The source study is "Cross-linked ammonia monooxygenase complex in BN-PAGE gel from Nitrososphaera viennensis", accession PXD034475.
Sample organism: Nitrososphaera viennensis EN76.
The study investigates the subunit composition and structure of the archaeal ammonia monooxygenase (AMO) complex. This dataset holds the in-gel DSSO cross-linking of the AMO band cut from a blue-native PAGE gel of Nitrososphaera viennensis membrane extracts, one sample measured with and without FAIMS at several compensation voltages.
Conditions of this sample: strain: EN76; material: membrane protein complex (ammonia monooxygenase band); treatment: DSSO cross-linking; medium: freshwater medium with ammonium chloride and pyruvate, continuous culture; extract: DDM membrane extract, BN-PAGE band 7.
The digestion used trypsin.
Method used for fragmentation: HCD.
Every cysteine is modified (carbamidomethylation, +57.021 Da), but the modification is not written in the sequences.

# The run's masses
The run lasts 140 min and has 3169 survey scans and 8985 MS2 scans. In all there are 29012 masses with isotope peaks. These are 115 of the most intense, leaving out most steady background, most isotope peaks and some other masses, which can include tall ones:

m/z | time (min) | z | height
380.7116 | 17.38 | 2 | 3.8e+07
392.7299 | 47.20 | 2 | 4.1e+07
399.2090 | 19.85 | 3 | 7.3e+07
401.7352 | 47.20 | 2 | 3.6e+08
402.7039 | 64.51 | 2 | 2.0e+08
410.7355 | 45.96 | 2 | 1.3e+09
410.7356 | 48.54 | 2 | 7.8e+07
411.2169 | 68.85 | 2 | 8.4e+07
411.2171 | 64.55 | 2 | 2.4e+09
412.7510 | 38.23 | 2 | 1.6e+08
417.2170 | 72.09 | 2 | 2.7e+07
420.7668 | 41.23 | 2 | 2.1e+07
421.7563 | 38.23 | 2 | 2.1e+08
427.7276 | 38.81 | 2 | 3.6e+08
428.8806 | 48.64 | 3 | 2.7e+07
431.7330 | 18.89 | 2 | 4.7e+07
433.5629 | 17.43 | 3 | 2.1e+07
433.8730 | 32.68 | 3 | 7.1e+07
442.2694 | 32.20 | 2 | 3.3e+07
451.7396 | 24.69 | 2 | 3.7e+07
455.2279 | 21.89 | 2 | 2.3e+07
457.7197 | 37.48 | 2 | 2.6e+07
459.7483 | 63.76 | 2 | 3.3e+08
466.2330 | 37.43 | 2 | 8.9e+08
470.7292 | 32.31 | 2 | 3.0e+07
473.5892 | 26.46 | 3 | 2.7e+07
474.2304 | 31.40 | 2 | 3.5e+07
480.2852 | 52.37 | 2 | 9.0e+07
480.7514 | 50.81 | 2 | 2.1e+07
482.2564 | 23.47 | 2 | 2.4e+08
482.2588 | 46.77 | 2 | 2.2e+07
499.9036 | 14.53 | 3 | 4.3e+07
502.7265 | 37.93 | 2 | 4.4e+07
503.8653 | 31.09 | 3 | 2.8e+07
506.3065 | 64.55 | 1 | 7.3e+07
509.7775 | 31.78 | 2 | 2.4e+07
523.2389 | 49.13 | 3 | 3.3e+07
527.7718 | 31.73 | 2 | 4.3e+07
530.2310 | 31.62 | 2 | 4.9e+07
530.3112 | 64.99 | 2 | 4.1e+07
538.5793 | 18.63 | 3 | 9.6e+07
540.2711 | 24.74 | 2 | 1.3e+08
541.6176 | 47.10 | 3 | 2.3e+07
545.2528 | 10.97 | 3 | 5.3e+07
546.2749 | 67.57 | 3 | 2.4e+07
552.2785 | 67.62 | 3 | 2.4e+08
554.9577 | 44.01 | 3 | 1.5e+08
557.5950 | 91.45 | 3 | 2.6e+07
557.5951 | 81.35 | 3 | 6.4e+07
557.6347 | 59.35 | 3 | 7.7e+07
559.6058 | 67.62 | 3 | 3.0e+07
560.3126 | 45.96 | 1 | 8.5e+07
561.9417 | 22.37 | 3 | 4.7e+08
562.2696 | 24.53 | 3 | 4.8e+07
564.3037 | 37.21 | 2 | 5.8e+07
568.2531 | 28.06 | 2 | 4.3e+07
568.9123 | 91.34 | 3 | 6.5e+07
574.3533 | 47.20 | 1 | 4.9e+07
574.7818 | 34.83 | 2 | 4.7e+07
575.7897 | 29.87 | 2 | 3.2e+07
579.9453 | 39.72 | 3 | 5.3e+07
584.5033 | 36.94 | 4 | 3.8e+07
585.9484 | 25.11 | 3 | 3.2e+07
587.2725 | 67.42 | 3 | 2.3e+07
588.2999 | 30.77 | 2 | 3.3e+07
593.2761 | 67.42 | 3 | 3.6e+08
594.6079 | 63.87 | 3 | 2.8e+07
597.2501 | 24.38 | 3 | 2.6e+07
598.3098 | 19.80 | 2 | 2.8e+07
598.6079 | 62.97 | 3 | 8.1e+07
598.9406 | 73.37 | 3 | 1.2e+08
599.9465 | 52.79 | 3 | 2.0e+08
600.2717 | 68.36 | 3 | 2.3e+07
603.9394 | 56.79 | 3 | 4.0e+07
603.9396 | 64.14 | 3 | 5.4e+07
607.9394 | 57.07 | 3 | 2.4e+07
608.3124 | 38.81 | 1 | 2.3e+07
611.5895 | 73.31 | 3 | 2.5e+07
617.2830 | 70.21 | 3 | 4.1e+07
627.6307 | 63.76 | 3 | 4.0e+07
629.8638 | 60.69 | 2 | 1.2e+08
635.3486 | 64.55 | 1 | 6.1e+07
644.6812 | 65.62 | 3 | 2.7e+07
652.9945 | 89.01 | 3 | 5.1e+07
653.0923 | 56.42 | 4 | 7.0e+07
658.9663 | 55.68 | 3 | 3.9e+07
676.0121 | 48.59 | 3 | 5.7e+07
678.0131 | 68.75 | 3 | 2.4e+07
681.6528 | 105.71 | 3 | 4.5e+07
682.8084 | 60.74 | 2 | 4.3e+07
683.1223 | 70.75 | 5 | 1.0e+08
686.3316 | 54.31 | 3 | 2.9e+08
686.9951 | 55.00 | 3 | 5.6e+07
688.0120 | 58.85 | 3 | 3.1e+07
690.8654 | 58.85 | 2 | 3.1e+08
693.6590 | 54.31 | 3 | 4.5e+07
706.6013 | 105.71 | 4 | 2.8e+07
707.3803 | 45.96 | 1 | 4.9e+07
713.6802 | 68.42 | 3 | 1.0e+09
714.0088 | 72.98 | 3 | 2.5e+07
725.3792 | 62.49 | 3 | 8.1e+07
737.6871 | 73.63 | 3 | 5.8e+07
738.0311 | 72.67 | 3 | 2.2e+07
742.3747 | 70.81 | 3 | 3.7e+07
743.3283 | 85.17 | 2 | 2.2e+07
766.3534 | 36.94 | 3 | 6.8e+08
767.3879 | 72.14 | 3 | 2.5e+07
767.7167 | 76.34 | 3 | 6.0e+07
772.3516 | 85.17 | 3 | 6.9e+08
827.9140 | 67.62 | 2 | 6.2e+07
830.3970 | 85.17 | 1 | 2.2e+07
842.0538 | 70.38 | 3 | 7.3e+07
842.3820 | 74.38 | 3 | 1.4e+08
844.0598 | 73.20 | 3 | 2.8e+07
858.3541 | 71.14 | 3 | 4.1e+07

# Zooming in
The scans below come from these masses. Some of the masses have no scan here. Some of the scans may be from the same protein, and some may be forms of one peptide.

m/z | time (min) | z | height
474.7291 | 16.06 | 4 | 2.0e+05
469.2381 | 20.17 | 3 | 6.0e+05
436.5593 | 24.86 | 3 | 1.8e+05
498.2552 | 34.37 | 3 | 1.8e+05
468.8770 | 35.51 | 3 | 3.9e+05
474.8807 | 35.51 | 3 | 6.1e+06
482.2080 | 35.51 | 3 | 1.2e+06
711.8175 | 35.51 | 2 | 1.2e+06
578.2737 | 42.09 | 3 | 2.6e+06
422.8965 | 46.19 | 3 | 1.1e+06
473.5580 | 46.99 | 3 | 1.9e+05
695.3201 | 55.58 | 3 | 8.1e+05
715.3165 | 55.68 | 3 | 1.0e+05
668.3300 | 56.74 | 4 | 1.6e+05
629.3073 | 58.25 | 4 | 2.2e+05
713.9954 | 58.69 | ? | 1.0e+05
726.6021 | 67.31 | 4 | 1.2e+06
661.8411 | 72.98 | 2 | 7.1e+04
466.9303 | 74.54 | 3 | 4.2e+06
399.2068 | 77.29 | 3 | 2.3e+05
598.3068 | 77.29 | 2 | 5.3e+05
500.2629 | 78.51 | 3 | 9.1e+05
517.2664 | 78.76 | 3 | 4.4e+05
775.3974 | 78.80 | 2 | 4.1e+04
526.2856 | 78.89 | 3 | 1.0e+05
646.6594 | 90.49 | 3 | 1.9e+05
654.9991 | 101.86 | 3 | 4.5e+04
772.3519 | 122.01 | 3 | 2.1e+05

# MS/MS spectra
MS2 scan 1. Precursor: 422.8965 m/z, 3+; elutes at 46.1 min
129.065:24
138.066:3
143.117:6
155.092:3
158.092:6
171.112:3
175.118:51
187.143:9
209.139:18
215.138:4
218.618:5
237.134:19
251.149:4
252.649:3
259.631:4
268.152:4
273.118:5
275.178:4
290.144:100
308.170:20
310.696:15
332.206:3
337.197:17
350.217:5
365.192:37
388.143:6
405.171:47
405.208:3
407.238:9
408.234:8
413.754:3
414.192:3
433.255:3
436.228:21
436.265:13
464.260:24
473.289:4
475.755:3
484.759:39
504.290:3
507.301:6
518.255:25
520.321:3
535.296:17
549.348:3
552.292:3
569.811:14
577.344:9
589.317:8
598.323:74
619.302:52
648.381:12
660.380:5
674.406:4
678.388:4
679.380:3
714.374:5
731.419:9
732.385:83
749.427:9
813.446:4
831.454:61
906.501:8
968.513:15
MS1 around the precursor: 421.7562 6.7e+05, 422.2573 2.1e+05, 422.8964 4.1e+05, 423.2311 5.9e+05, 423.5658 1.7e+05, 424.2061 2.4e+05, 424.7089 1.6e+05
Candidates:
#1 AGGIHVLTIDDR [near certain, 99%]
Source protein: 50S ribosomal protein L3 (rpl3p, A0A060HGI5)
Fragment annotation: y1 175.118; y2 290.144; y3 405.171; y4 518.255; y4++ 259.631; y5 619.302; y6 732.385; y7 831.454; y8 968.513; y8++ 484.759; y10++ 569.811; y11++ 598.323; b2 129.065; b5 436.228; b5++ 218.618; b6 535.296; b6++ 268.152; b7 648.381; b8 749.427; y2-NH3 273.118; y3-NH3 388.143; y6-H2O 714.374; y7-H2O 813.446; y8-H2O++ 475.755; y11-H2O++ 589.317; b8-H2O 731.419; a3 158.092; a5 408.234; a6 507.301; internal-GI-CO 143.117; internal-GI 171.112; internal-LT-CO 187.143; internal-HV-CO 209.139; internal-LT 215.138; internal-HV 237.134; internal-IH 251.149; internal-GIH 308.170; internal-IHV 350.217; internal-GGIH 365.192; internal-GIHV 407.238

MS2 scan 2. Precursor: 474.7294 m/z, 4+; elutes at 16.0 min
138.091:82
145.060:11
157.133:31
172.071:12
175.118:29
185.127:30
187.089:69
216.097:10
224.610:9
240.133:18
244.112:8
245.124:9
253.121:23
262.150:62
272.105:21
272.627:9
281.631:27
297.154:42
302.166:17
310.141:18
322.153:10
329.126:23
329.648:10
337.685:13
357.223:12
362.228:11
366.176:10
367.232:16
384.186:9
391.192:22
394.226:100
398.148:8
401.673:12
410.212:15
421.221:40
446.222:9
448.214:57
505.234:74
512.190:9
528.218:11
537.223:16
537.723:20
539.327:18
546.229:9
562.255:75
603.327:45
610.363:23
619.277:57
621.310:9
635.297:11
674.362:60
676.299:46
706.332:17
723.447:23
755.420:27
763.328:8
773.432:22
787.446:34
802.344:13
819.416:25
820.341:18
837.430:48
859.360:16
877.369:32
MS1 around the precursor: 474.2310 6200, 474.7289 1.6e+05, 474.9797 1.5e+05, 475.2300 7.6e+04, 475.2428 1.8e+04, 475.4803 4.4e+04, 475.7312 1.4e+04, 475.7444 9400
Candidates: no confident match

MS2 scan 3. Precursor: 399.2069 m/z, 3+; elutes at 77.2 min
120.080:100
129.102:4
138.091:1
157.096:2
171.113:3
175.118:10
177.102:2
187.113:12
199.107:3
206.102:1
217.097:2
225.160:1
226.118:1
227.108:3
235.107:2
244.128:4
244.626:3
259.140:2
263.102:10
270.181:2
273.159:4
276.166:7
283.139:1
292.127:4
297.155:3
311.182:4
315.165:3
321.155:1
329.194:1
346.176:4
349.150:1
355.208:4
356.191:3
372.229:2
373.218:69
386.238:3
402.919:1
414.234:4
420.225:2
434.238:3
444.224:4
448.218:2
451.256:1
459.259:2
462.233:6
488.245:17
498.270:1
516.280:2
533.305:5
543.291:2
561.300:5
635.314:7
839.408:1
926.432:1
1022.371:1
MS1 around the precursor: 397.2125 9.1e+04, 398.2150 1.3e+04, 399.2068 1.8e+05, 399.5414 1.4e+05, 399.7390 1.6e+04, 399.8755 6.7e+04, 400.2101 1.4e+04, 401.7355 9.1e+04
Candidates:
#1 LGVSGFFDPTR [near certain, 99%]
Source protein: Heme-copper oxidase subunit I (coxA1, A0A060HUC8)
Fragment annotation: y1 175.118; y2 276.166; y3 373.218; y3++ 187.113; y4 488.245; y4++ 244.626; y5 635.314; y7 839.408; y8 926.432; b2 171.113; b3 270.181; b5 414.234; b6 561.300; y2-NH3 259.140; y3-H2O 355.208; y3-NH3 356.191; b6-H2O 543.291; a5 386.238; a6 533.305; internal-GV-CO 129.102; internal-GV 157.096; internal-PT 199.107; internal-GVS-H2O 226.118; internal-FD-CO 235.107; internal-GVS 244.128; internal-FD 263.102; internal-SGF 292.127; imm. F 120.080

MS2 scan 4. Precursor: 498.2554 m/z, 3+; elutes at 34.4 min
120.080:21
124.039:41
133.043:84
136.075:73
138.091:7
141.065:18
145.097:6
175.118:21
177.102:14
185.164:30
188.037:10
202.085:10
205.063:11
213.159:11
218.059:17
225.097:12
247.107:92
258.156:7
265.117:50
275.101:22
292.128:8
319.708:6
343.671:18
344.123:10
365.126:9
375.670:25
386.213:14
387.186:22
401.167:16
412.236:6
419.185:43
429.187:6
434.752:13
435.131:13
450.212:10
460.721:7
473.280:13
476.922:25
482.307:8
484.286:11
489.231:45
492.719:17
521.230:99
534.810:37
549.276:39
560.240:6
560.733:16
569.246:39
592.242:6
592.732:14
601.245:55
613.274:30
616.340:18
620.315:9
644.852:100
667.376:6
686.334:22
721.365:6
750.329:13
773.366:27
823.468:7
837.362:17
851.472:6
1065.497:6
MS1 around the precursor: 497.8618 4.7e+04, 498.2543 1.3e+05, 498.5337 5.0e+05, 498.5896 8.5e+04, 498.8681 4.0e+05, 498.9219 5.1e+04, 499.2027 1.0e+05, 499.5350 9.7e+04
Candidates:
#1 GM[+15.9949]GYTVTERPIPR [near certain, 99%]
Source protein: Branched-chain-amino-acid aminotransferase (ilvE1, A0A060HE93)
Fragment annotation: y1 175.118; y4 482.307; y5++ 319.708; y7++ 434.752; y8++ 484.286; y9++ 534.810; y10++ 616.340; y11++ 644.852; b2 205.063; y7-NH3 851.472; b2-CH4SO 141.065; precursor-CH4SO+++ 476.922; imm. Y 136.075

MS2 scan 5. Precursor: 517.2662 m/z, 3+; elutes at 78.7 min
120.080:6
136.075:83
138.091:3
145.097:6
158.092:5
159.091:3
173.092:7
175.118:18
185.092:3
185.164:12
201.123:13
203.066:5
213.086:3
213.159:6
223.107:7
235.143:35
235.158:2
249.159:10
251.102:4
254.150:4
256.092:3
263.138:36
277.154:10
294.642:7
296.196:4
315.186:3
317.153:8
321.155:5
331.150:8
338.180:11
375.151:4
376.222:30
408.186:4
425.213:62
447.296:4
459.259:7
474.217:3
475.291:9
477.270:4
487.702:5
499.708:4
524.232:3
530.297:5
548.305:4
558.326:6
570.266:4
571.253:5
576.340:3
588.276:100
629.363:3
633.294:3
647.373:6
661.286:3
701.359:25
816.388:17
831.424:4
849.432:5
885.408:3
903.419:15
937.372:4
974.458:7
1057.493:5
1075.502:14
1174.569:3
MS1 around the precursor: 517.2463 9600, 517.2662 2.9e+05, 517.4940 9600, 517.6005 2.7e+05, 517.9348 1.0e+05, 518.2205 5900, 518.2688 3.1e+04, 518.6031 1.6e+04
Candidates:
#1 VYLVTASDLYSYR [near certain, 99%]
Source protein: Beta propeller domain containing protein (NVIE_002220, A0A060HML7)
Fragment annotation: y1 175.118; y2 338.180; y3 425.213; y4 588.276; y4++ 294.642; y5 701.359; y6 816.388; y7 903.419; y8 974.458; y9 1075.502; y10 1174.569; b2 263.138; b3 376.222; b4 475.291; b5 576.340; b6 647.373; b8 849.432; y1-NH3 158.092; y2-NH3 321.155; y3-NH3 408.186; y4-H2O 570.266; y4-NH3 571.253; y7-H2O 885.408; y9-H2O 1057.493; b5-H2O 558.326; b6-H2O 629.363; b8-H2O 831.424; a2 235.143; a4 447.296; internal-TA-CO 145.097; internal-TA 173.092; internal-LV-CO 185.164; internal-VT 201.123; internal-SD 203.066; internal-LV 213.159; internal-YS-CO 223.107; internal-YL-CO 249.159; internal-YS 251.102; internal-YL 277.154; internal-TASD 375.151; internal-YLVT 477.270; imm. Y 136.075

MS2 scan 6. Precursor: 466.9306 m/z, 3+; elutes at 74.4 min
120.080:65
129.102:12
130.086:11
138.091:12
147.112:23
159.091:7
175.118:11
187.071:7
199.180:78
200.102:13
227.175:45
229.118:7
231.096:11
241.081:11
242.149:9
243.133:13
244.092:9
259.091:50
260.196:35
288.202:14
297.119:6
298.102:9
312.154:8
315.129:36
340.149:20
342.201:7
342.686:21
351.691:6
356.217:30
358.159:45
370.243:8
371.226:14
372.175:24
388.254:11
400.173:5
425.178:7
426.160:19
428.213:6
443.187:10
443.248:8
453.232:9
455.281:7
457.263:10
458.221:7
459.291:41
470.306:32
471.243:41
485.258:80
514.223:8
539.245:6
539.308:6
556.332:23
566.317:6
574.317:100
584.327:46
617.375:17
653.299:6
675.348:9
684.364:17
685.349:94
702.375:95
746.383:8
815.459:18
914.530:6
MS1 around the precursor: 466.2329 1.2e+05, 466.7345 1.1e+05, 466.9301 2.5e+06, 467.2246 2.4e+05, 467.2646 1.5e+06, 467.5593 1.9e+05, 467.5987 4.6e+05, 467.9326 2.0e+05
Candidates:
#1 LIEEVIQDAQLK [near certain, 99%]
Source protein: histidine kinase (NVIE_001040, A0A060HFY7)
Fragment annotation: y1 147.112; y2 260.196; y3 388.254; y4 459.291; y5 574.317; y6 702.375; y6++ 351.691; y7 815.459; y8 914.530; b2 227.175; b3 356.217; b4 485.258; b5 584.327; y1-H2O 129.102; y1-NH3 130.086; y3-H2O 370.243; y3-NH3 371.226; y6-H2O 684.364; y6-NH3 685.349; y6-H2O++ 342.686; b5-H2O 566.317; a2 199.180; a4 457.263; a5 556.332; internal-DA 187.071; internal-AQ 200.102; internal-EV 229.118; internal-EE-CO 231.096; internal-EE-H2O 241.081; internal-IQ 242.149; internal-IE 243.133; internal-QD 244.092; internal-EE 259.091; internal-QDA 315.129; internal-EEV-H2O 340.149; internal-EVI 342.201; internal-EEV 358.159; internal-IEE 372.175; internal-IQDA 428.213; internal-QDAQ 443.187; internal-IEEV 471.243

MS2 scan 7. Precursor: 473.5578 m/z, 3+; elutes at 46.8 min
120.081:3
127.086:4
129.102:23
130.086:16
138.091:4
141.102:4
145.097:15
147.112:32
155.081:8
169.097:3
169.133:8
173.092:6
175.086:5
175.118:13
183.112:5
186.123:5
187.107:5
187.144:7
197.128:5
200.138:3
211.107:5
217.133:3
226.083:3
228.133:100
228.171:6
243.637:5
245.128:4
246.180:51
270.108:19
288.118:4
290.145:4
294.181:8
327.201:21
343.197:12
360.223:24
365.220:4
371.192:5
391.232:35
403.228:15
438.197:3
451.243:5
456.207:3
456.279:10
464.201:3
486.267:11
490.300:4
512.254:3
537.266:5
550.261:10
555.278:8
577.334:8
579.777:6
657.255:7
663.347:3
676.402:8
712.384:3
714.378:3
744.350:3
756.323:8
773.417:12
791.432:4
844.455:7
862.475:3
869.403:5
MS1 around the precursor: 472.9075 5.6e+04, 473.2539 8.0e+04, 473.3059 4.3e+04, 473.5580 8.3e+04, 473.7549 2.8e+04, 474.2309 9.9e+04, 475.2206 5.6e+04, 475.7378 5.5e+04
Candidates:
#1 VPPAM[+15.9949]EDLM[+15.9949]IDR [very likely, 90%]
Source protein: histidine kinase (NVIE_001040, A0A060HFY7)
Fragment annotation: y1 175.118; y2 290.145; y3 403.228; y4 550.261; y5 663.347; b2 197.128; b3 294.181; b4 365.220; b5 512.254; b7 756.323; b8 869.403; y4-CH4SO 486.267; y6-CH4SO 714.378; a2 169.133

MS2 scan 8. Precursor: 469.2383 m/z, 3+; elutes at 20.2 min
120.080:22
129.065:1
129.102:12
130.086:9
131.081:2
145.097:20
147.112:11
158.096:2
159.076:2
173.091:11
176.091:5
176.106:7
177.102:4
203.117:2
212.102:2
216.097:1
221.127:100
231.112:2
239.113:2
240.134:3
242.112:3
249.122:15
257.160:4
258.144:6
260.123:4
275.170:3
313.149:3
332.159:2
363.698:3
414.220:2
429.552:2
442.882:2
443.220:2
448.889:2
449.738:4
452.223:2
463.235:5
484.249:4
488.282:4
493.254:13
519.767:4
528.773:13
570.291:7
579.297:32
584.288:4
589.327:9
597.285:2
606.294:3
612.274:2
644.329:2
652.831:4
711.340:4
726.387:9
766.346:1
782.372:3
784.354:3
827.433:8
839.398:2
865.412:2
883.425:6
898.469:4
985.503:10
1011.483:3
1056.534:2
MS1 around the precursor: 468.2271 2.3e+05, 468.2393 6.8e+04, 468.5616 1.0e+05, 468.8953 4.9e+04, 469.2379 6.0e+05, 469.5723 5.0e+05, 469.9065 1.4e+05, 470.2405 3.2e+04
Candidates:
#1 TFTASATHTNVQK [near certain, 99%]
Source protein: Uncharacterized protein (NVIE_000970, A0A060HF89)
Fragment annotation: y1 147.112; y2 275.170; y4 488.282; y5 589.327; y6 726.387; y6++ 363.698; y7 827.433; y7++ 414.220; y8 898.469; y8++ 449.738; y9 985.503; y9++ 493.254; y10 1056.534; y10++ 528.773; y11++ 579.297; y12++ 652.831; b2 249.122; y1-H2O 129.102; y1-NH3 130.086; y2-H2O 257.160; y2-NH3 258.144; y9-H2O++ 484.249; y10-H2O++ 519.767; y11-H2O++ 570.291; b2-H2O 231.112; b3-H2O 332.159; a2 221.127; precursor-H2O+++ 463.235; internal-AS-CO 131.081; internal-TA-CO 145.097; internal-AS 159.076; internal-TA 173.091; internal-TN 216.097; internal-TH 239.113; internal-TAS-H2O 242.112; internal-TAS 260.123; internal-TNVQ 443.220; internal-HTNV 452.223; imm. F 120.080

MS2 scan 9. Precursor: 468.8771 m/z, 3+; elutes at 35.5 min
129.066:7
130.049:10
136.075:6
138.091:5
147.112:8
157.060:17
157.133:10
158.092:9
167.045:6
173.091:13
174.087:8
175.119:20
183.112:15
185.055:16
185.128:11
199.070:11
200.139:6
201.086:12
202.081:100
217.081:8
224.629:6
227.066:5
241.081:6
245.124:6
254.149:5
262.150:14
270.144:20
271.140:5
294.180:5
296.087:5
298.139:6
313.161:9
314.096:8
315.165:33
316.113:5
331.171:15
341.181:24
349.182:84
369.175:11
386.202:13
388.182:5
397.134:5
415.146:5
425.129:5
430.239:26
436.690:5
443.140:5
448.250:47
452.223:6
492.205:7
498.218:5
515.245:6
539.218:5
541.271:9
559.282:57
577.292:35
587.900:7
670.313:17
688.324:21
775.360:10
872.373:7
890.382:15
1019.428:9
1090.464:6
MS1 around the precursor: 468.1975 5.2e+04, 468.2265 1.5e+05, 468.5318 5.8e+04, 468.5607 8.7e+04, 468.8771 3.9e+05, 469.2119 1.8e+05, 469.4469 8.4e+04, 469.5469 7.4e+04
Candidates:
#1 SNLAEDSEE[-18.0106]VSSR [toss-up, 50%]
#2 SNLAEDSE[-18.0106]EVSSR [long shot, 35%]
#3 other [long shot, 15%]
The peaks do not settle the modification site.
Source protein: histidine kinase (NVIE_001040, A0A060HFY7)
Fragment annotation (best match): y1 175.119; y2 262.150; y3 349.182; y4 448.250; y4++ 224.629; y5 559.282; y6 688.324; y7 775.360; y7++ 388.182; y8 890.382; y9 1019.428; y10 1090.464; b2 202.081; b3 315.165; b4 386.202; b5 515.245; y1-NH3 158.092; y2-NH3 245.124; y3-H2O 331.171; y4-H2O 430.239; y5-H2O 541.271; y5-H2O++ 271.140; y6-H2O 670.313; y8-H2O 872.373; y8-H2O++ 436.690; b2-NH3 185.055; b3-NH3 298.139; b4-NH3 369.175; b5-NH3 498.218; a2 174.087; internal-LA-CO 157.133; internal-AE-CO 173.091; internal-LA 185.128; internal-SE-H2O 199.070; internal-AE 201.086; internal-SE 217.081; internal-EE[-18.0106] 241.081; internal-AED 316.113; internal-DSEE[-18.0106] 443.140

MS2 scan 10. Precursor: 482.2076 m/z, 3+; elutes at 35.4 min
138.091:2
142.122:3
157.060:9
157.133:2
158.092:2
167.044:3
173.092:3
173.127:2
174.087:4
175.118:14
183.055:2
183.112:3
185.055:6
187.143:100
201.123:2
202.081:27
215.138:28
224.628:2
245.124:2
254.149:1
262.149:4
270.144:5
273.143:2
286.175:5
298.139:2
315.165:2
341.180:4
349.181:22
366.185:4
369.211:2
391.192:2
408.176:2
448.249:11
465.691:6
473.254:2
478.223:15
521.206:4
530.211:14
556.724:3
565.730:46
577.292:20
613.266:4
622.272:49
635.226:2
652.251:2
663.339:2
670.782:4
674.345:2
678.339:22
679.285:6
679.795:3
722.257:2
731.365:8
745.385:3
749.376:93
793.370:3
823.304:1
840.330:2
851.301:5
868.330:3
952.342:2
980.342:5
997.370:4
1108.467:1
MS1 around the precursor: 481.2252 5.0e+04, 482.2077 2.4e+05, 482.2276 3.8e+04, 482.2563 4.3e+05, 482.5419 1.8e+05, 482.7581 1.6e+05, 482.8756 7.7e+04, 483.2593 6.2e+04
Candidates:
#1 SNLAEDSEEVSSR + a sodium ion in place of a proton (+21.982 Da) (site open) [very likely, 90%]
Source protein: histidine kinase (NVIE_001040, A0A060HFY7)
Fragment annotation: y1 175.118; y2 262.149; y3 349.181; y4 448.249; y4++ 224.628; y5 577.292; y7 793.370; y8++ 465.691; y9++ 530.211; y10++ 565.730; y11++ 622.272; b2 202.081; b3 315.165; b6 652.251; b8 868.330; b9 997.370; y1-NH3 158.092; y2-NH3 245.124; y9-H2O++ 521.206; y10-H2O++ 556.724; y11-H2O++ 613.266; y12-NH3++ 670.782; b2-NH3 185.055; b3-NH3 298.139; b6-NH3 635.226; b7-NH3 722.257; b8-NH3 851.301; b9-NH3 980.342; a2 174.087; a8 840.330

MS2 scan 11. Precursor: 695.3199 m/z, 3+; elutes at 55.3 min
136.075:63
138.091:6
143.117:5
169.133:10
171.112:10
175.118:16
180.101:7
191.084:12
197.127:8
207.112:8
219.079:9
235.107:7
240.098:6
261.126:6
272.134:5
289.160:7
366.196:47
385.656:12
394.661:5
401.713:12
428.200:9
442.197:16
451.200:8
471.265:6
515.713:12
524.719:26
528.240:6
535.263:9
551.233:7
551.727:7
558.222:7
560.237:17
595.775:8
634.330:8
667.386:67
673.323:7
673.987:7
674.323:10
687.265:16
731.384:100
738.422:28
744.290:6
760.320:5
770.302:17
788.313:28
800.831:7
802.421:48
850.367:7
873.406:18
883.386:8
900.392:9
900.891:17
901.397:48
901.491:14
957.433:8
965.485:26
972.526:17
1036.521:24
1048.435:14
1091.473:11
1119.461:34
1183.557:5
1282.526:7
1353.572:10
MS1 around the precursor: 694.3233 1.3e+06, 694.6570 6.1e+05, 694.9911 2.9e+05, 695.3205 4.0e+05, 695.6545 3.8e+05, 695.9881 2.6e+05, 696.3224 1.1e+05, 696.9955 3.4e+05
Candidates:
#1 DRDGNETLM[+15.9949]AYAPVM[+15.9949]VNR [near certain, 99%]
Source protein: histidine kinase (NVIE_001040, A0A060HFY7)
Fragment annotation: y1 175.118; y2 289.160; y4 535.263; y5 634.330; y6 731.384; y6++ 366.196; y7 802.421; y7++ 401.713; y8 965.485; y9 1036.521; y10 1183.557; b2 272.134; b5 558.222; b6 687.265; b7 788.313; b7++ 394.661; b8 901.397; b8++ 451.200; b9 1048.435; b9++ 524.719; b10 1119.461; b10++ 560.237; b11 1282.526; b12 1353.572; y4-CH4SO 471.265; y6-CH4SO 667.386; y7-CH4SO 738.422; y8-CH4SO 901.491; y9-CH4SO 972.526; b7-H2O 770.302; b7-H2O++ 385.656; b8-H2O 883.386; b8-H2O++ 442.197; b9-H2O++ 515.713; b10-H2O++ 551.233; b10-NH3++ 551.727; a7 760.320; a8 873.406; a10 1091.473; precursor-CH4SO+++ 673.987; internal-PV-CO 169.133; internal-M[+15.9949]A-CO 191.084; internal-PV 197.127; internal-AY-CO 207.112; internal-M[+15.9949]A 219.079; internal-AY 235.107; internal-LM[+15.9949] 261.126; imm. Y 136.075; precursor-CH4SO+++ 13C 674.323

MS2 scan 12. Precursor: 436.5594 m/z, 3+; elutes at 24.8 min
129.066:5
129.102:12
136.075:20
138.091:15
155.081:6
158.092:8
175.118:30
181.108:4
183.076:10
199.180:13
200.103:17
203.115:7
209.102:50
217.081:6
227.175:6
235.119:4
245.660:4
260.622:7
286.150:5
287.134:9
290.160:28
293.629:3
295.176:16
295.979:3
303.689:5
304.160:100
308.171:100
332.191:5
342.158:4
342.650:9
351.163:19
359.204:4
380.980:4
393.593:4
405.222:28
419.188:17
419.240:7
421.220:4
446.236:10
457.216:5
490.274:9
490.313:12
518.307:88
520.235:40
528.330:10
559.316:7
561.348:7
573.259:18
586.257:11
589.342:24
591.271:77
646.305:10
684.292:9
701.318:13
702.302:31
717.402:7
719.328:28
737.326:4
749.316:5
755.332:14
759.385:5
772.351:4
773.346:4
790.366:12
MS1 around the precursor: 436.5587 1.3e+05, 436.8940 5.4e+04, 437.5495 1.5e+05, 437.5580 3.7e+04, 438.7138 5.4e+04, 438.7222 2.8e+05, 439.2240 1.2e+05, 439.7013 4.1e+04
Candidates:
#1 HAVPLAQATDER [near certain, 99%]
Source protein: Putative (P)ppGpp synthetase I, SpoT/RelA (NVIE_1908, A0A060HSH6)
Fragment annotation: y1 175.118; y2 304.160; y3 419.188; y4 520.235; y4++ 260.622; y5 591.271; y6 719.328; y7 790.366; b2 209.102; b3 308.171; b4 405.222; b4++ 203.115; b5 518.307; b6 589.342; b6++ 295.176; b7 717.402; b7++ 359.204; y1-NH3 158.092; y2-H2O 286.150; y2-NH3 287.134; y5-H2O 573.259; y6-H2O 701.318; y6-NH3 702.302; y6-H2O++ 351.163; y7-H2O 772.351; y7-NH3 773.346; b3-H2O 290.160; a2 181.108; a5 490.313; a6 561.348; internal-AQ 200.103; internal-TD 217.081

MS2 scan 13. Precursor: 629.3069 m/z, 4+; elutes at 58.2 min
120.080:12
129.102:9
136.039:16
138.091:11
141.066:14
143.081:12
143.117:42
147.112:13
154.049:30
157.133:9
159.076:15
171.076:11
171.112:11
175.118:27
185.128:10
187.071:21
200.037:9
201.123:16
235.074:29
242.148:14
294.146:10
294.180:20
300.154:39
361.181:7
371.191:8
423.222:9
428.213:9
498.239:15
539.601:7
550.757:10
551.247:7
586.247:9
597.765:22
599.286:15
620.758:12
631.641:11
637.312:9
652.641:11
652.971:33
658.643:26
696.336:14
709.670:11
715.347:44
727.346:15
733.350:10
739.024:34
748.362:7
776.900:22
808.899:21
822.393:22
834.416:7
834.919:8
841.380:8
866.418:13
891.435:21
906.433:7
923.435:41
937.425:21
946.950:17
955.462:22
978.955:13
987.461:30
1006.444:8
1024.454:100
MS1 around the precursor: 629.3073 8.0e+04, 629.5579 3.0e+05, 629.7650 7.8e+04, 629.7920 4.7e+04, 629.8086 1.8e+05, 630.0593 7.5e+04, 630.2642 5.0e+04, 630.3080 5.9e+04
Candidates:
#1 ADIAGIQNDLRPAGFTM[+15.9949]QTHADR [near certain, 99%]
Source protein: 4Fe-4S ferredoxin iron-sulfur binding domain protein (NVIE_000360, A0A060HBR3)
Fragment annotation: y1 175.118; y3 361.181; y4 498.239; y5 599.286; y6 727.346; y14++ 808.899; y14+++ 539.601; y15++ 866.418; y16++ 923.435; y17++ 987.461; y17+++ 658.643; y18+++ 696.336; y19+++ 715.347; y20+++ 739.024; b2 187.071; b3 300.154; b4 371.191; b5 428.213; y14-CH4SO++ 776.900; y15-CH4SO++ 834.416; y16-CH4SO++ 891.435; y17-CH4SO++ 955.462; y17-NH3++ 978.955; a2 159.076; internal-IAG 242.148; imm. F 120.080; y15-CH4SO++ 13C 834.919

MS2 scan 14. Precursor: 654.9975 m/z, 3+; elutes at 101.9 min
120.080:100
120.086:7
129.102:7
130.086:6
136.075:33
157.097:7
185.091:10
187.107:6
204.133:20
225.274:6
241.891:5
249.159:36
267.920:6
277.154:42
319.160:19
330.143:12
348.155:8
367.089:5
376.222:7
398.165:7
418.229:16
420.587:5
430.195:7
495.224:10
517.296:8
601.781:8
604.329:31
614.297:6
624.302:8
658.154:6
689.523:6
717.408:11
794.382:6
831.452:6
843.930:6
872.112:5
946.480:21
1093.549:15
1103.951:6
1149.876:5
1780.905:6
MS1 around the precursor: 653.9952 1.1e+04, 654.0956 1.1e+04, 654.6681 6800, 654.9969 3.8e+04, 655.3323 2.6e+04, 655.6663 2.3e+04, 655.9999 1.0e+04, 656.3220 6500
Candidates:
#1 IYVPSYFFN[+0.9840]NLSVVDGK [very likely, 95%]
Source protein: 40-residue YVTN family beta-propeller repeat protein (NVIE_012200, A0A060HIV7)
Fragment annotation: y2 204.133; y3 319.160; y4 418.229; y5 517.296; y6 604.329; y7 717.408; y8 831.452; y9 946.480; y10 1093.549; y14++ 794.382; b2 277.154; b3 376.222; y1-H2O 129.102; y1-NH3 130.086; y2-NH3 187.107; a2 249.159; internal-PS-CO 157.097; internal-PS 185.091; internal-PSY-H2O 330.143; internal-PSY 348.155; internal-N[+0.9840]NLS 430.195; internal-PSYF 495.224; imm. F 120.080; imm. Y 136.075

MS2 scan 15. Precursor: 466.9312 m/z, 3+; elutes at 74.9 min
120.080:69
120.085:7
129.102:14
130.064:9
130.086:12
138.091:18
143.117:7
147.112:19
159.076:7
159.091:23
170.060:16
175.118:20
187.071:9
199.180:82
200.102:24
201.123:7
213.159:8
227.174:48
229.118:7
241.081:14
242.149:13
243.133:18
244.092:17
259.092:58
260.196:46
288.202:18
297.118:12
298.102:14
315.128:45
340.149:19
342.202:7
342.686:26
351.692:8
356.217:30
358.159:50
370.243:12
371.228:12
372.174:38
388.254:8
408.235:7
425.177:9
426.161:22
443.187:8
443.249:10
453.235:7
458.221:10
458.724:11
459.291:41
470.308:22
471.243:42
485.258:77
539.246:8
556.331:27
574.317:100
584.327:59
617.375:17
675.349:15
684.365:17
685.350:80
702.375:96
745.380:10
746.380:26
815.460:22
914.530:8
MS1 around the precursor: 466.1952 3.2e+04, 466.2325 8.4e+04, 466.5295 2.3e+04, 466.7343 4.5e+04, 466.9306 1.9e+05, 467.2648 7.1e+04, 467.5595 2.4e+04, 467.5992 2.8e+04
The same precursor as scan 6. Recurring here: scan 6's y2, y3, y4, y5, y6, y6++, y7 and y8.
Candidates:
#1 LIEEVIQDAQLK [near certain, 99%]
Source protein: histidine kinase (NVIE_001040, A0A060HFY7)
Fragment annotation: y1 147.112; y2 260.196; y3 388.254; y4 459.291; y5 574.317; y6 702.375; y6++ 351.692; y7 815.460; y7++ 408.235; y8 914.530; b2 227.174; b3 356.217; b4 485.258; b5 584.327; y1-H2O 129.102; y1-NH3 130.086; y3-H2O 370.243; y3-NH3 371.228; y6-H2O 684.365; y6-NH3 685.350; y6-H2O++ 342.686; a2 199.180; a5 556.331; internal-DA-CO 159.076; internal-DA 187.071; internal-AQ 200.102; internal-EV-CO 201.123; internal-VI 213.159; internal-EV 229.118; internal-EE-H2O 241.081; internal-IQ 242.149; internal-IE 243.133; internal-QD 244.092; internal-EE 259.092; internal-QDA 315.128; internal-EEV-H2O 340.149; internal-EVI 342.202; internal-EEV 358.159; internal-IEE 372.174; internal-QDAQ 443.187; internal-IEEV 471.243

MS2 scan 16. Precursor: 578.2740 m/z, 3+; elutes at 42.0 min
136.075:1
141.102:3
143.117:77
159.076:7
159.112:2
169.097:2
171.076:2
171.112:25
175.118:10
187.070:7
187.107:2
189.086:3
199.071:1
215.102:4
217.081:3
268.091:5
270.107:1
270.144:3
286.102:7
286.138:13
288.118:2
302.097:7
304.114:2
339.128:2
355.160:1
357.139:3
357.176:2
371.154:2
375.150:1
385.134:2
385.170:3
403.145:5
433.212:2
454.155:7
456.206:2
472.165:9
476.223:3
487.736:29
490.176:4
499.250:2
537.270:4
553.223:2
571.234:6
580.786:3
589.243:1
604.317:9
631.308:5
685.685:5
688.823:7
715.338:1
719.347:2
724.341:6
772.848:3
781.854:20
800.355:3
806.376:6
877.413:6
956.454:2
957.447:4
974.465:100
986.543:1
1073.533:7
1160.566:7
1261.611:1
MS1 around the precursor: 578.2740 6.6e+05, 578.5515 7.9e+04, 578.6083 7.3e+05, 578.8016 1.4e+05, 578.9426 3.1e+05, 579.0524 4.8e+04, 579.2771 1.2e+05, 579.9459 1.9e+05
Candidates:
#1 AVDADTSVPASDKWDR [near certain, 99%]
Source protein: Beta propeller domain containing protein (NVIE_002220, A0A060HML7)
Fragment annotation: y1 175.118; y3 476.223; y4 604.317; y5 719.347; y6 806.376; y7 877.413; y8 974.465; y8++ 487.736; y9 1073.533; y9++ 537.270; y10 1160.566; y10++ 580.786; y11 1261.611; y11++ 631.308; y12++ 688.823; y13++ 724.341; y14++ 781.854; b2 171.112; b3 286.138; b4 357.176; y8-H2O 956.454; y8-NH3 957.447; y13-H2O++ 715.338; y14-H2O++ 772.848; a2 143.117; internal-PA-CO 141.102; internal-AS 159.076; internal-SV-CO 159.112; internal-PA 169.097; internal-TS-H2O 171.076; internal-DA 187.070; internal-SV 187.107; internal-TS 189.086; internal-DT-H2O 199.071; internal-VD 215.102; internal-DT 217.081; internal-ADT-H2O 270.107; internal-DTS-H2O 286.102; internal-ADT 288.118; internal-DAD 302.097; internal-DTS 304.114; internal-PASD 371.154; internal-ADTS 375.150; internal-DADT 403.145; internal-PASDK 499.250

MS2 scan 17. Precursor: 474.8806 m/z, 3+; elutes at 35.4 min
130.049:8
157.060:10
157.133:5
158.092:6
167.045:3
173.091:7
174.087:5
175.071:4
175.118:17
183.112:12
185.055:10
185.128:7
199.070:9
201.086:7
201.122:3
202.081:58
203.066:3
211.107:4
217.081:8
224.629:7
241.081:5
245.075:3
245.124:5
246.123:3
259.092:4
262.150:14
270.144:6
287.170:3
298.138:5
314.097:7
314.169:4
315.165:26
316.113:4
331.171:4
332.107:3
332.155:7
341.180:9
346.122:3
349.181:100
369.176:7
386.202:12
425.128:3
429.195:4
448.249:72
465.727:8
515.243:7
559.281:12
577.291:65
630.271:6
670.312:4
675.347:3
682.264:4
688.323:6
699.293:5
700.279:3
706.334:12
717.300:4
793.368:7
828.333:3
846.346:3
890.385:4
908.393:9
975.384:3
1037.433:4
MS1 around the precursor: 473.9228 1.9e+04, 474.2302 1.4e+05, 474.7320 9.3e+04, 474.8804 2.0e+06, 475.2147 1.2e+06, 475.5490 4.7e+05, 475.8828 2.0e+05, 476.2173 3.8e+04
Against scan 10, the neutral mass is about 21.98 Da lighter. The peaks in common include that scan's b3, y1, y2, y3, y4, y4++, y5 and y7. Shifted by that mass: scan 10's b6 to 630.271, b8 to 846.346, b9 to 975.384.
Candidates:
#1 SNLAEDSEEVSSR [near certain, 99%]
Source protein: histidine kinase (NVIE_001040, A0A060HFY7)
Fragment annotation: y1 175.118; y2 262.150; y3 349.181; y4 448.249; y4++ 224.629; y5 577.291; y6 706.334; y7 793.368; y8 908.393; y9 1037.433; b2 202.081; b3 315.165; b4 386.202; b5 515.243; b6 630.271; b7 717.300; b8 846.346; b9 975.384; y1-NH3 158.092; y2-NH3 245.124; y3-H2O 331.171; y3-NH3 332.155; y5-H2O 559.281; y6-H2O 688.323; y8-H2O 890.385; b2-NH3 185.055; b3-NH3 298.138; b4-NH3 369.176; b7-H2O 699.293; b7-NH3 700.279; b8-H2O 828.333; a2 174.087; a3 287.170; internal-SS-H2O 157.060; internal-LA-CO 157.133; internal-AE-CO 173.091; internal-SS 175.071; internal-LA 185.128; internal-SE-H2O 199.070; internal-AE 201.086; internal-DS 203.066; internal-SE 217.081; internal-EE-H2O 241.081; internal-ED 245.075; internal-EE 259.092; internal-EDS-H2O 314.097; internal-LAE 314.169; internal-AED 316.113; internal-EDS 332.107; internal-SEE 346.122; internal-LAED 429.195

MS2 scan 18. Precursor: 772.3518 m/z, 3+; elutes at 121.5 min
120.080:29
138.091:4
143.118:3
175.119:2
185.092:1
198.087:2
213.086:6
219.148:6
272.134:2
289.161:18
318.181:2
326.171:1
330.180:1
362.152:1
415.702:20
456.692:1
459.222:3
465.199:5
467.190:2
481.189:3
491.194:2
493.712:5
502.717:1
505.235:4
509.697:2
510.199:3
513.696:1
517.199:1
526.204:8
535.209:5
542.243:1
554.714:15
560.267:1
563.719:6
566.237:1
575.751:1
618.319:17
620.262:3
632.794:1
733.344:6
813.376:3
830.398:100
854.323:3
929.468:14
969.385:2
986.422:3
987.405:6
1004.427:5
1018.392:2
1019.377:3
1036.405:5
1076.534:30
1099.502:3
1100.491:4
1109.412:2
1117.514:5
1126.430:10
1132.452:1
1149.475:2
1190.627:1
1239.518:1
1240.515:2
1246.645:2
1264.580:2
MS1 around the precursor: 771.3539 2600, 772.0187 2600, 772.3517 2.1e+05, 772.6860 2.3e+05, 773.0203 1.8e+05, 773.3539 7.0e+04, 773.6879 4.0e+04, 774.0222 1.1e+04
Candidates: none found

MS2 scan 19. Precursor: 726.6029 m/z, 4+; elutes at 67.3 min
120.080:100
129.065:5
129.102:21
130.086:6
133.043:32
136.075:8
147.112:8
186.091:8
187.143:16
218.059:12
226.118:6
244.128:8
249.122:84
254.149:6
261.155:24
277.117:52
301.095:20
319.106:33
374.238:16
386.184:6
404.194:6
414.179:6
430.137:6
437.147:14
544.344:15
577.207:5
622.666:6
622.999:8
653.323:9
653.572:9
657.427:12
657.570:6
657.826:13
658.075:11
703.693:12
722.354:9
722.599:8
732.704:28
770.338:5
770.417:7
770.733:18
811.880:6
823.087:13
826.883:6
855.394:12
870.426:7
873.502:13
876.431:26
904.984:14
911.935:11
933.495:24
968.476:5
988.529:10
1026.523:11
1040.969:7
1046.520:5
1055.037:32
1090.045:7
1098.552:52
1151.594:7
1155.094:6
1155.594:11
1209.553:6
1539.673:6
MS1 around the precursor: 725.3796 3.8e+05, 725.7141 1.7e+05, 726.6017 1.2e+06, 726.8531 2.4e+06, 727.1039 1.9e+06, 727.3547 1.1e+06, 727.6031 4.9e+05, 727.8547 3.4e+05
Candidates:
#1 FECGTISGGEGPLRPGHYDTDIGILNK [near certain, 99%]
Source protein: SpaA-like prealbumin fold domain-containing protein (NVIE_030270, A0A060HLB2)
Fragment annotation: y1 147.112; y2 261.155; y3 374.238; y5 544.344; y6 657.427; y8 873.502; y9 988.529; y10 1151.594; y16++ 904.984; y17++ 933.495; y17+++ 622.666; y19++ 1026.523; y20++ 1055.037; y20+++ 703.693; y21++ 1098.552; y21+++ 732.704; y22++ 1155.094; y24+++ 823.087; y25+++ 876.431; b2 277.117; b3 437.147; y1-H2O 129.102; y1-NH3 130.086; y2-NH3 244.128; y20-NH3++ 1046.520; y21-NH3++ 1090.045; b5-H2O 577.207; a2 249.122; internal-CG 218.059; internal-CGT-H2O 301.095; internal-CGT 319.106; imm. F 120.080; imm. C(cam) 133.043; imm. Y 136.075; y17+++ 13C 622.999; y22++ 13C 1155.594

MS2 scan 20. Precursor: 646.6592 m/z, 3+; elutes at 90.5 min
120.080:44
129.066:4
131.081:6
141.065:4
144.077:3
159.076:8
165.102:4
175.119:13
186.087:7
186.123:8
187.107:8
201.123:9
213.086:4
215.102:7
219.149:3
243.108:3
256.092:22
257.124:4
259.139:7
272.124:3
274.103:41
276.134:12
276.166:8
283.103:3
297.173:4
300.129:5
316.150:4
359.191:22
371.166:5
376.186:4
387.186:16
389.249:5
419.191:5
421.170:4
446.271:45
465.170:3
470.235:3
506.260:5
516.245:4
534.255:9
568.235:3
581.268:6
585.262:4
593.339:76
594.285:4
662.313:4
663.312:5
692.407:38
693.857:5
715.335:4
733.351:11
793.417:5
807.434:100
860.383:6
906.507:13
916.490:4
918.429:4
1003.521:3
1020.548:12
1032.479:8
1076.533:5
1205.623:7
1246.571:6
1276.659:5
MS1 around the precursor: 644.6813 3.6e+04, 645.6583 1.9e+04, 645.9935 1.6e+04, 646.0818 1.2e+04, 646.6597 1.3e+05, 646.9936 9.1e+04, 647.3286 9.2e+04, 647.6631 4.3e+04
Candidates:
#1 ASDIFQAGQNVDVFGITR [near certain, 99%]
Source protein: 50S ribosomal protein L3 (rpl3p, A0A060HGI5)
Fragment annotation: y1 175.119; y2 276.166; y3 389.249; y4 446.271; y5 593.339; y5++ 297.173; y6 692.407; y7 807.434; y8 906.507; y9 1020.548; y11 1205.623; y12 1276.659; b2 159.076; b3 274.103; b4 387.186; b5 534.255; b6 662.313; b7 733.351; b9 918.429; b10 1032.479; b12 1246.571; y2-NH3 259.139; y3-H2O++ 186.123; y9-NH3 1003.521; y13-H2O++ 693.857; b2-H2O 141.065; b3-H2O 256.092; b5-H2O 516.245; b7-H2O 715.335; a2 131.081; a4 359.191; a5 506.260; internal-AG 129.066; internal-GQ 186.087; internal-VD-CO 187.107; internal-VD 215.102; internal-QN 243.108; internal-QAG 257.124; internal-FQ 276.134; internal-GQN 300.129; internal-SDI 316.150; internal-AGQN 371.166; internal-DIF 376.186; internal-DVFG 419.191; imm. F 120.080

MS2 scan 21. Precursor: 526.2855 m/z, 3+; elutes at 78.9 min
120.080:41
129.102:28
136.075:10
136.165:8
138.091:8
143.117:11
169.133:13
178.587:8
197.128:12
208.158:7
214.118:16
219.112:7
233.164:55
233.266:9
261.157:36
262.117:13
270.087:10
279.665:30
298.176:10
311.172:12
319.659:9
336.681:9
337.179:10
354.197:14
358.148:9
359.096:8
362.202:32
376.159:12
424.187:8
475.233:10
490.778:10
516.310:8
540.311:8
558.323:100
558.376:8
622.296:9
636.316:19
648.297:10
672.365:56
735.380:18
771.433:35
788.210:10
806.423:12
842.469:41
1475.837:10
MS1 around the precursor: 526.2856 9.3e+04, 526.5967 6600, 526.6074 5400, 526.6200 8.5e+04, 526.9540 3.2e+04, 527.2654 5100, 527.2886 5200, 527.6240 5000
Candidates:
#1 LFAW[+3.9949]NVAVNPVTNK [likely, 80%]
#2 other [long shot, 20%]
Source protein: 40-residue YVTN family beta-propeller repeat protein (NVIE_012200, A0A060HIV7), if the peptide is right
Fragment annotation: y3 362.202; y5 558.323; y5++ 279.665; y6 672.365; y7 771.433; y8 842.469; b2 261.157; b5 636.316; b6 735.380; b7 806.423; y1-H2O 129.102; y5-H2O 540.311; a2 233.164; internal-PV-CO 169.133; internal-PV 197.128; internal-NV 214.118; internal-FA 219.112; internal-AW[+3.9949] 262.117; internal-PVT 298.176; internal-VNP 311.172; internal-AW[+3.9949]N 376.159; imm. F 120.080

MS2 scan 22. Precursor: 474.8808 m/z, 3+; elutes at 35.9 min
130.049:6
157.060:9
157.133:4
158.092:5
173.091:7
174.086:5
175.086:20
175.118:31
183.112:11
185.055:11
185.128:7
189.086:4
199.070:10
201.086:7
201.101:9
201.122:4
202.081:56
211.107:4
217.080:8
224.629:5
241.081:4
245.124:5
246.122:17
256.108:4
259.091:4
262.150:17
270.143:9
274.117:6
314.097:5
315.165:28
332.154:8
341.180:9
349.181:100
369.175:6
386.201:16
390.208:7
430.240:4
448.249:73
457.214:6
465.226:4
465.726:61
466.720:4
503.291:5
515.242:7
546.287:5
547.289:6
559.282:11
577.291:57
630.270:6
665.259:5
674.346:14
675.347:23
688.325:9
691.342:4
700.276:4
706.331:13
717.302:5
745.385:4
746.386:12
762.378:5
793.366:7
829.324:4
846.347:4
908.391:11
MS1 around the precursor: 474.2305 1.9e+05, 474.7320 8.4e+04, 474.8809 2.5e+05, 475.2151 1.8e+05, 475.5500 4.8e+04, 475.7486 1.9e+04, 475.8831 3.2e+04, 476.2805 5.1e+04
The same precursor as scan 17. The peaks in common include scan 17's y2, y3, y4, y4++, y5, y6, y7 and y8.
Candidates:
#1 SNLAEDSEEVSSR [near certain, 99%]
Source protein: histidine kinase (NVIE_001040, A0A060HFY7)
Fragment annotation: y1 175.118; y2 262.150; y3 349.181; y4 448.249; y4++ 224.629; y5 577.291; y6 706.331; y7 793.366; y8 908.391; b2 202.081; b3 315.165; b4 386.201; b5 515.242; b6 630.270; b7 717.302; b8 846.347; y1-NH3 158.092; y2-NH3 245.124; y3-NH3 332.154; y4-H2O 430.240; y5-H2O 559.282; y6-H2O 688.325; b2-NH3 185.055; b4-NH3 369.175; b7-NH3 700.276; b8-NH3 829.324; a2 174.086; internal-LA-CO 157.133; internal-AE-CO 173.091; internal-LA 185.128; internal-SE-CO 189.086; internal-SE-H2O 199.070; internal-AE 201.086; internal-SE 217.080; internal-EE-H2O 241.081; internal-EE 259.091

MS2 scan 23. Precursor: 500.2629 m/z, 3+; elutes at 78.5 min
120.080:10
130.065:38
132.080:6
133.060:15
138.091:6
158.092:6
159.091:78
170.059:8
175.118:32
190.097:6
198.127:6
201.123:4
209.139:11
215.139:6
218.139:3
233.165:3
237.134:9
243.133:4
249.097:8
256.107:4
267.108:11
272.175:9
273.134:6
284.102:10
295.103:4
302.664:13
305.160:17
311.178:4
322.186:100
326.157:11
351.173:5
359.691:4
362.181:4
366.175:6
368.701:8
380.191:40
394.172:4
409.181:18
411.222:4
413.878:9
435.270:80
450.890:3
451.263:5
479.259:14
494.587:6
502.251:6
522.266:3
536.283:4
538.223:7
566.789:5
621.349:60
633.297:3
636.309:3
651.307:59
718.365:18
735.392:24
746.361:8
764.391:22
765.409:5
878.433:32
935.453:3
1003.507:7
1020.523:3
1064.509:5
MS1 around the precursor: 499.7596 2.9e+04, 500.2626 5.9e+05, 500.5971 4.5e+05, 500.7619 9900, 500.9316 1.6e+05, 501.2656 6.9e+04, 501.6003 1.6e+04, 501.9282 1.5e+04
Candidates:
#1 IEHVGDINWIFR [near certain, 99%]
Source protein: Helicase domain protein (NVIE_009160, A0A060HNJ9)
Fragment annotation: y1 175.118; y2 322.186; y3 435.270; y3++ 218.139; y4 621.349; y4++ 311.178; y5 735.392; y8 1020.523; b2 243.133; b3 380.191; b4 479.259; b5 536.283; b6 651.307; b6++ 326.157; b7 764.391; b8 878.433; b9 1064.509; y1-NH3 158.092; y2-NH3 305.160; y4-NH3++ 302.664; y5-NH3 718.365; y8-NH3++ 502.251; b3-H2O 362.181; b6-H2O 633.297; a2 215.139; a4 451.263; precursor-NH3+++ 494.587; internal-HV-CO 209.139; internal-HV 237.134; internal-EH-H2O 249.097; internal-EH 267.108; internal-EHV 366.175; internal-HVGD 409.181; imm. F 120.080; imm. W 159.091

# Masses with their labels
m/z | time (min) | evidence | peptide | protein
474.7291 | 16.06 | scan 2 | unassigned | -
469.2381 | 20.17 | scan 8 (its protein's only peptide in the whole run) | TFTASATHTNVQK | Uncharacterized protein (A0A060HF89) (rests on one peptide)
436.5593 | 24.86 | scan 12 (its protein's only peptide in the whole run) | HAVPLAQATDER | Putative (P)ppGpp synthetase I, SpoT/RelA (A0A060HSH6) (rests on one peptide)
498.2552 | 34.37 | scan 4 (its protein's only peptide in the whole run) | GM[+15.9949]GYTVTERPIPR | ilvE1 (rests on one peptide)
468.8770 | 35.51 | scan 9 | SNLAEDSEE[-18.0106]VSSR (site uncertain) | histidine kinase (A0A060HFY7)
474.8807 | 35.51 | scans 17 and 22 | SNLAEDSEEVSSR | histidine kinase (A0A060HFY7)
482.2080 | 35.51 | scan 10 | SNLAEDSEEVSSR and a sodium ion in place of a proton (+21.982 Da), position not fixed by the fragments | histidine kinase (A0A060HFY7)
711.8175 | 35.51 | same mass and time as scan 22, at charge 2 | SNLAEDSEEVSSR | histidine kinase (A0A060HFY7)
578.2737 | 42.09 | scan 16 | AVDADTSVPASDKWDR | Beta propeller domain containing protein (A0A060HML7)
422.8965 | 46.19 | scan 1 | AGGIHVLTIDDR | rpl3p
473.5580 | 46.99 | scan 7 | VPPAM[+15.9949]EDLM[+15.9949]IDR | histidine kinase (A0A060HFY7)
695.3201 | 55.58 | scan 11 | DRDGNETLM[+15.9949]AYAPVM[+15.9949]VNR | histidine kinase (A0A060HFY7)
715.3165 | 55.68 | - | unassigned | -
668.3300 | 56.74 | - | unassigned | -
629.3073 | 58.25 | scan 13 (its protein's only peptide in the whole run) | ADIAGIQNDLRPAGFTM[+15.9949]QTHADR | 4Fe-4S ferredoxin iron-sulfur binding domain protein (A0A060HBR3) (rests on one peptide)
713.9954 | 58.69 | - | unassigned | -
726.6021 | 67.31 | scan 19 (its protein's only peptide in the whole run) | FECGTISGGEGPLRPGHYDTDIGILNK | SpaA-like prealbumin fold domain-containing protein (A0A060HLB2) (rests on one peptide)
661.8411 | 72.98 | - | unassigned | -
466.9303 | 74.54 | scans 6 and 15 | LIEEVIQDAQLK | histidine kinase (A0A060HFY7)
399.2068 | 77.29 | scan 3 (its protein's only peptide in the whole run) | LGVSGFFDPTR | coxA1 (rests on one peptide)
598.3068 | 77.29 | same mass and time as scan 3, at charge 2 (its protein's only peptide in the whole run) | LGVSGFFDPTR | coxA1 (rests on one peptide)
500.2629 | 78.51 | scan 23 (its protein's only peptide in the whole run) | IEHVGDINWIFR | Helicase domain protein (A0A060HNJ9) (rests on one peptide)
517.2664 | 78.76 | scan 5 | VYLVTASDLYSYR | Beta propeller domain containing protein (A0A060HML7)
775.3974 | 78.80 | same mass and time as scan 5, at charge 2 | VYLVTASDLYSYR | Beta propeller domain containing protein (A0A060HML7)
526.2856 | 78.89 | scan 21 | LFAW[+3.9949]NVAVNPVTNK (uncertain) | 40-residue YVTN family beta-propeller repeat protein (A0A060HIV7), if the peptide is right
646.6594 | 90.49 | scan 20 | ASDIFQAGQNVDVFGITR | rpl3p
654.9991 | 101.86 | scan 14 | IYVPSYFFN[+0.9840]NLSVVDGK | 40-residue YVTN family beta-propeller repeat protein (A0A060HIV7)
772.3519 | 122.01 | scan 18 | unassigned | -

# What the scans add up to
- Scans 1 and 20: 2 peptides of 50S ribosomal protein L3 (rpl3p, A0A060HGI5). These scans cover residues 50-61 and 186-203 of its 332 residues.
- Scans 5 and 16: 2 peptides of Beta propeller domain containing protein (NVIE_002220, A0A060HML7). These scans cover residues 273-285 and 389-404 of its 766 residues.
- Scans 6, 7, 9, 10, 11, 15, 17 and 22: 4 peptides of histidine kinase (NVIE_001040, A0A060HFY7). These scans cover residues 51-63, 267-284, 446-457 and 472-483 of its 590 residues.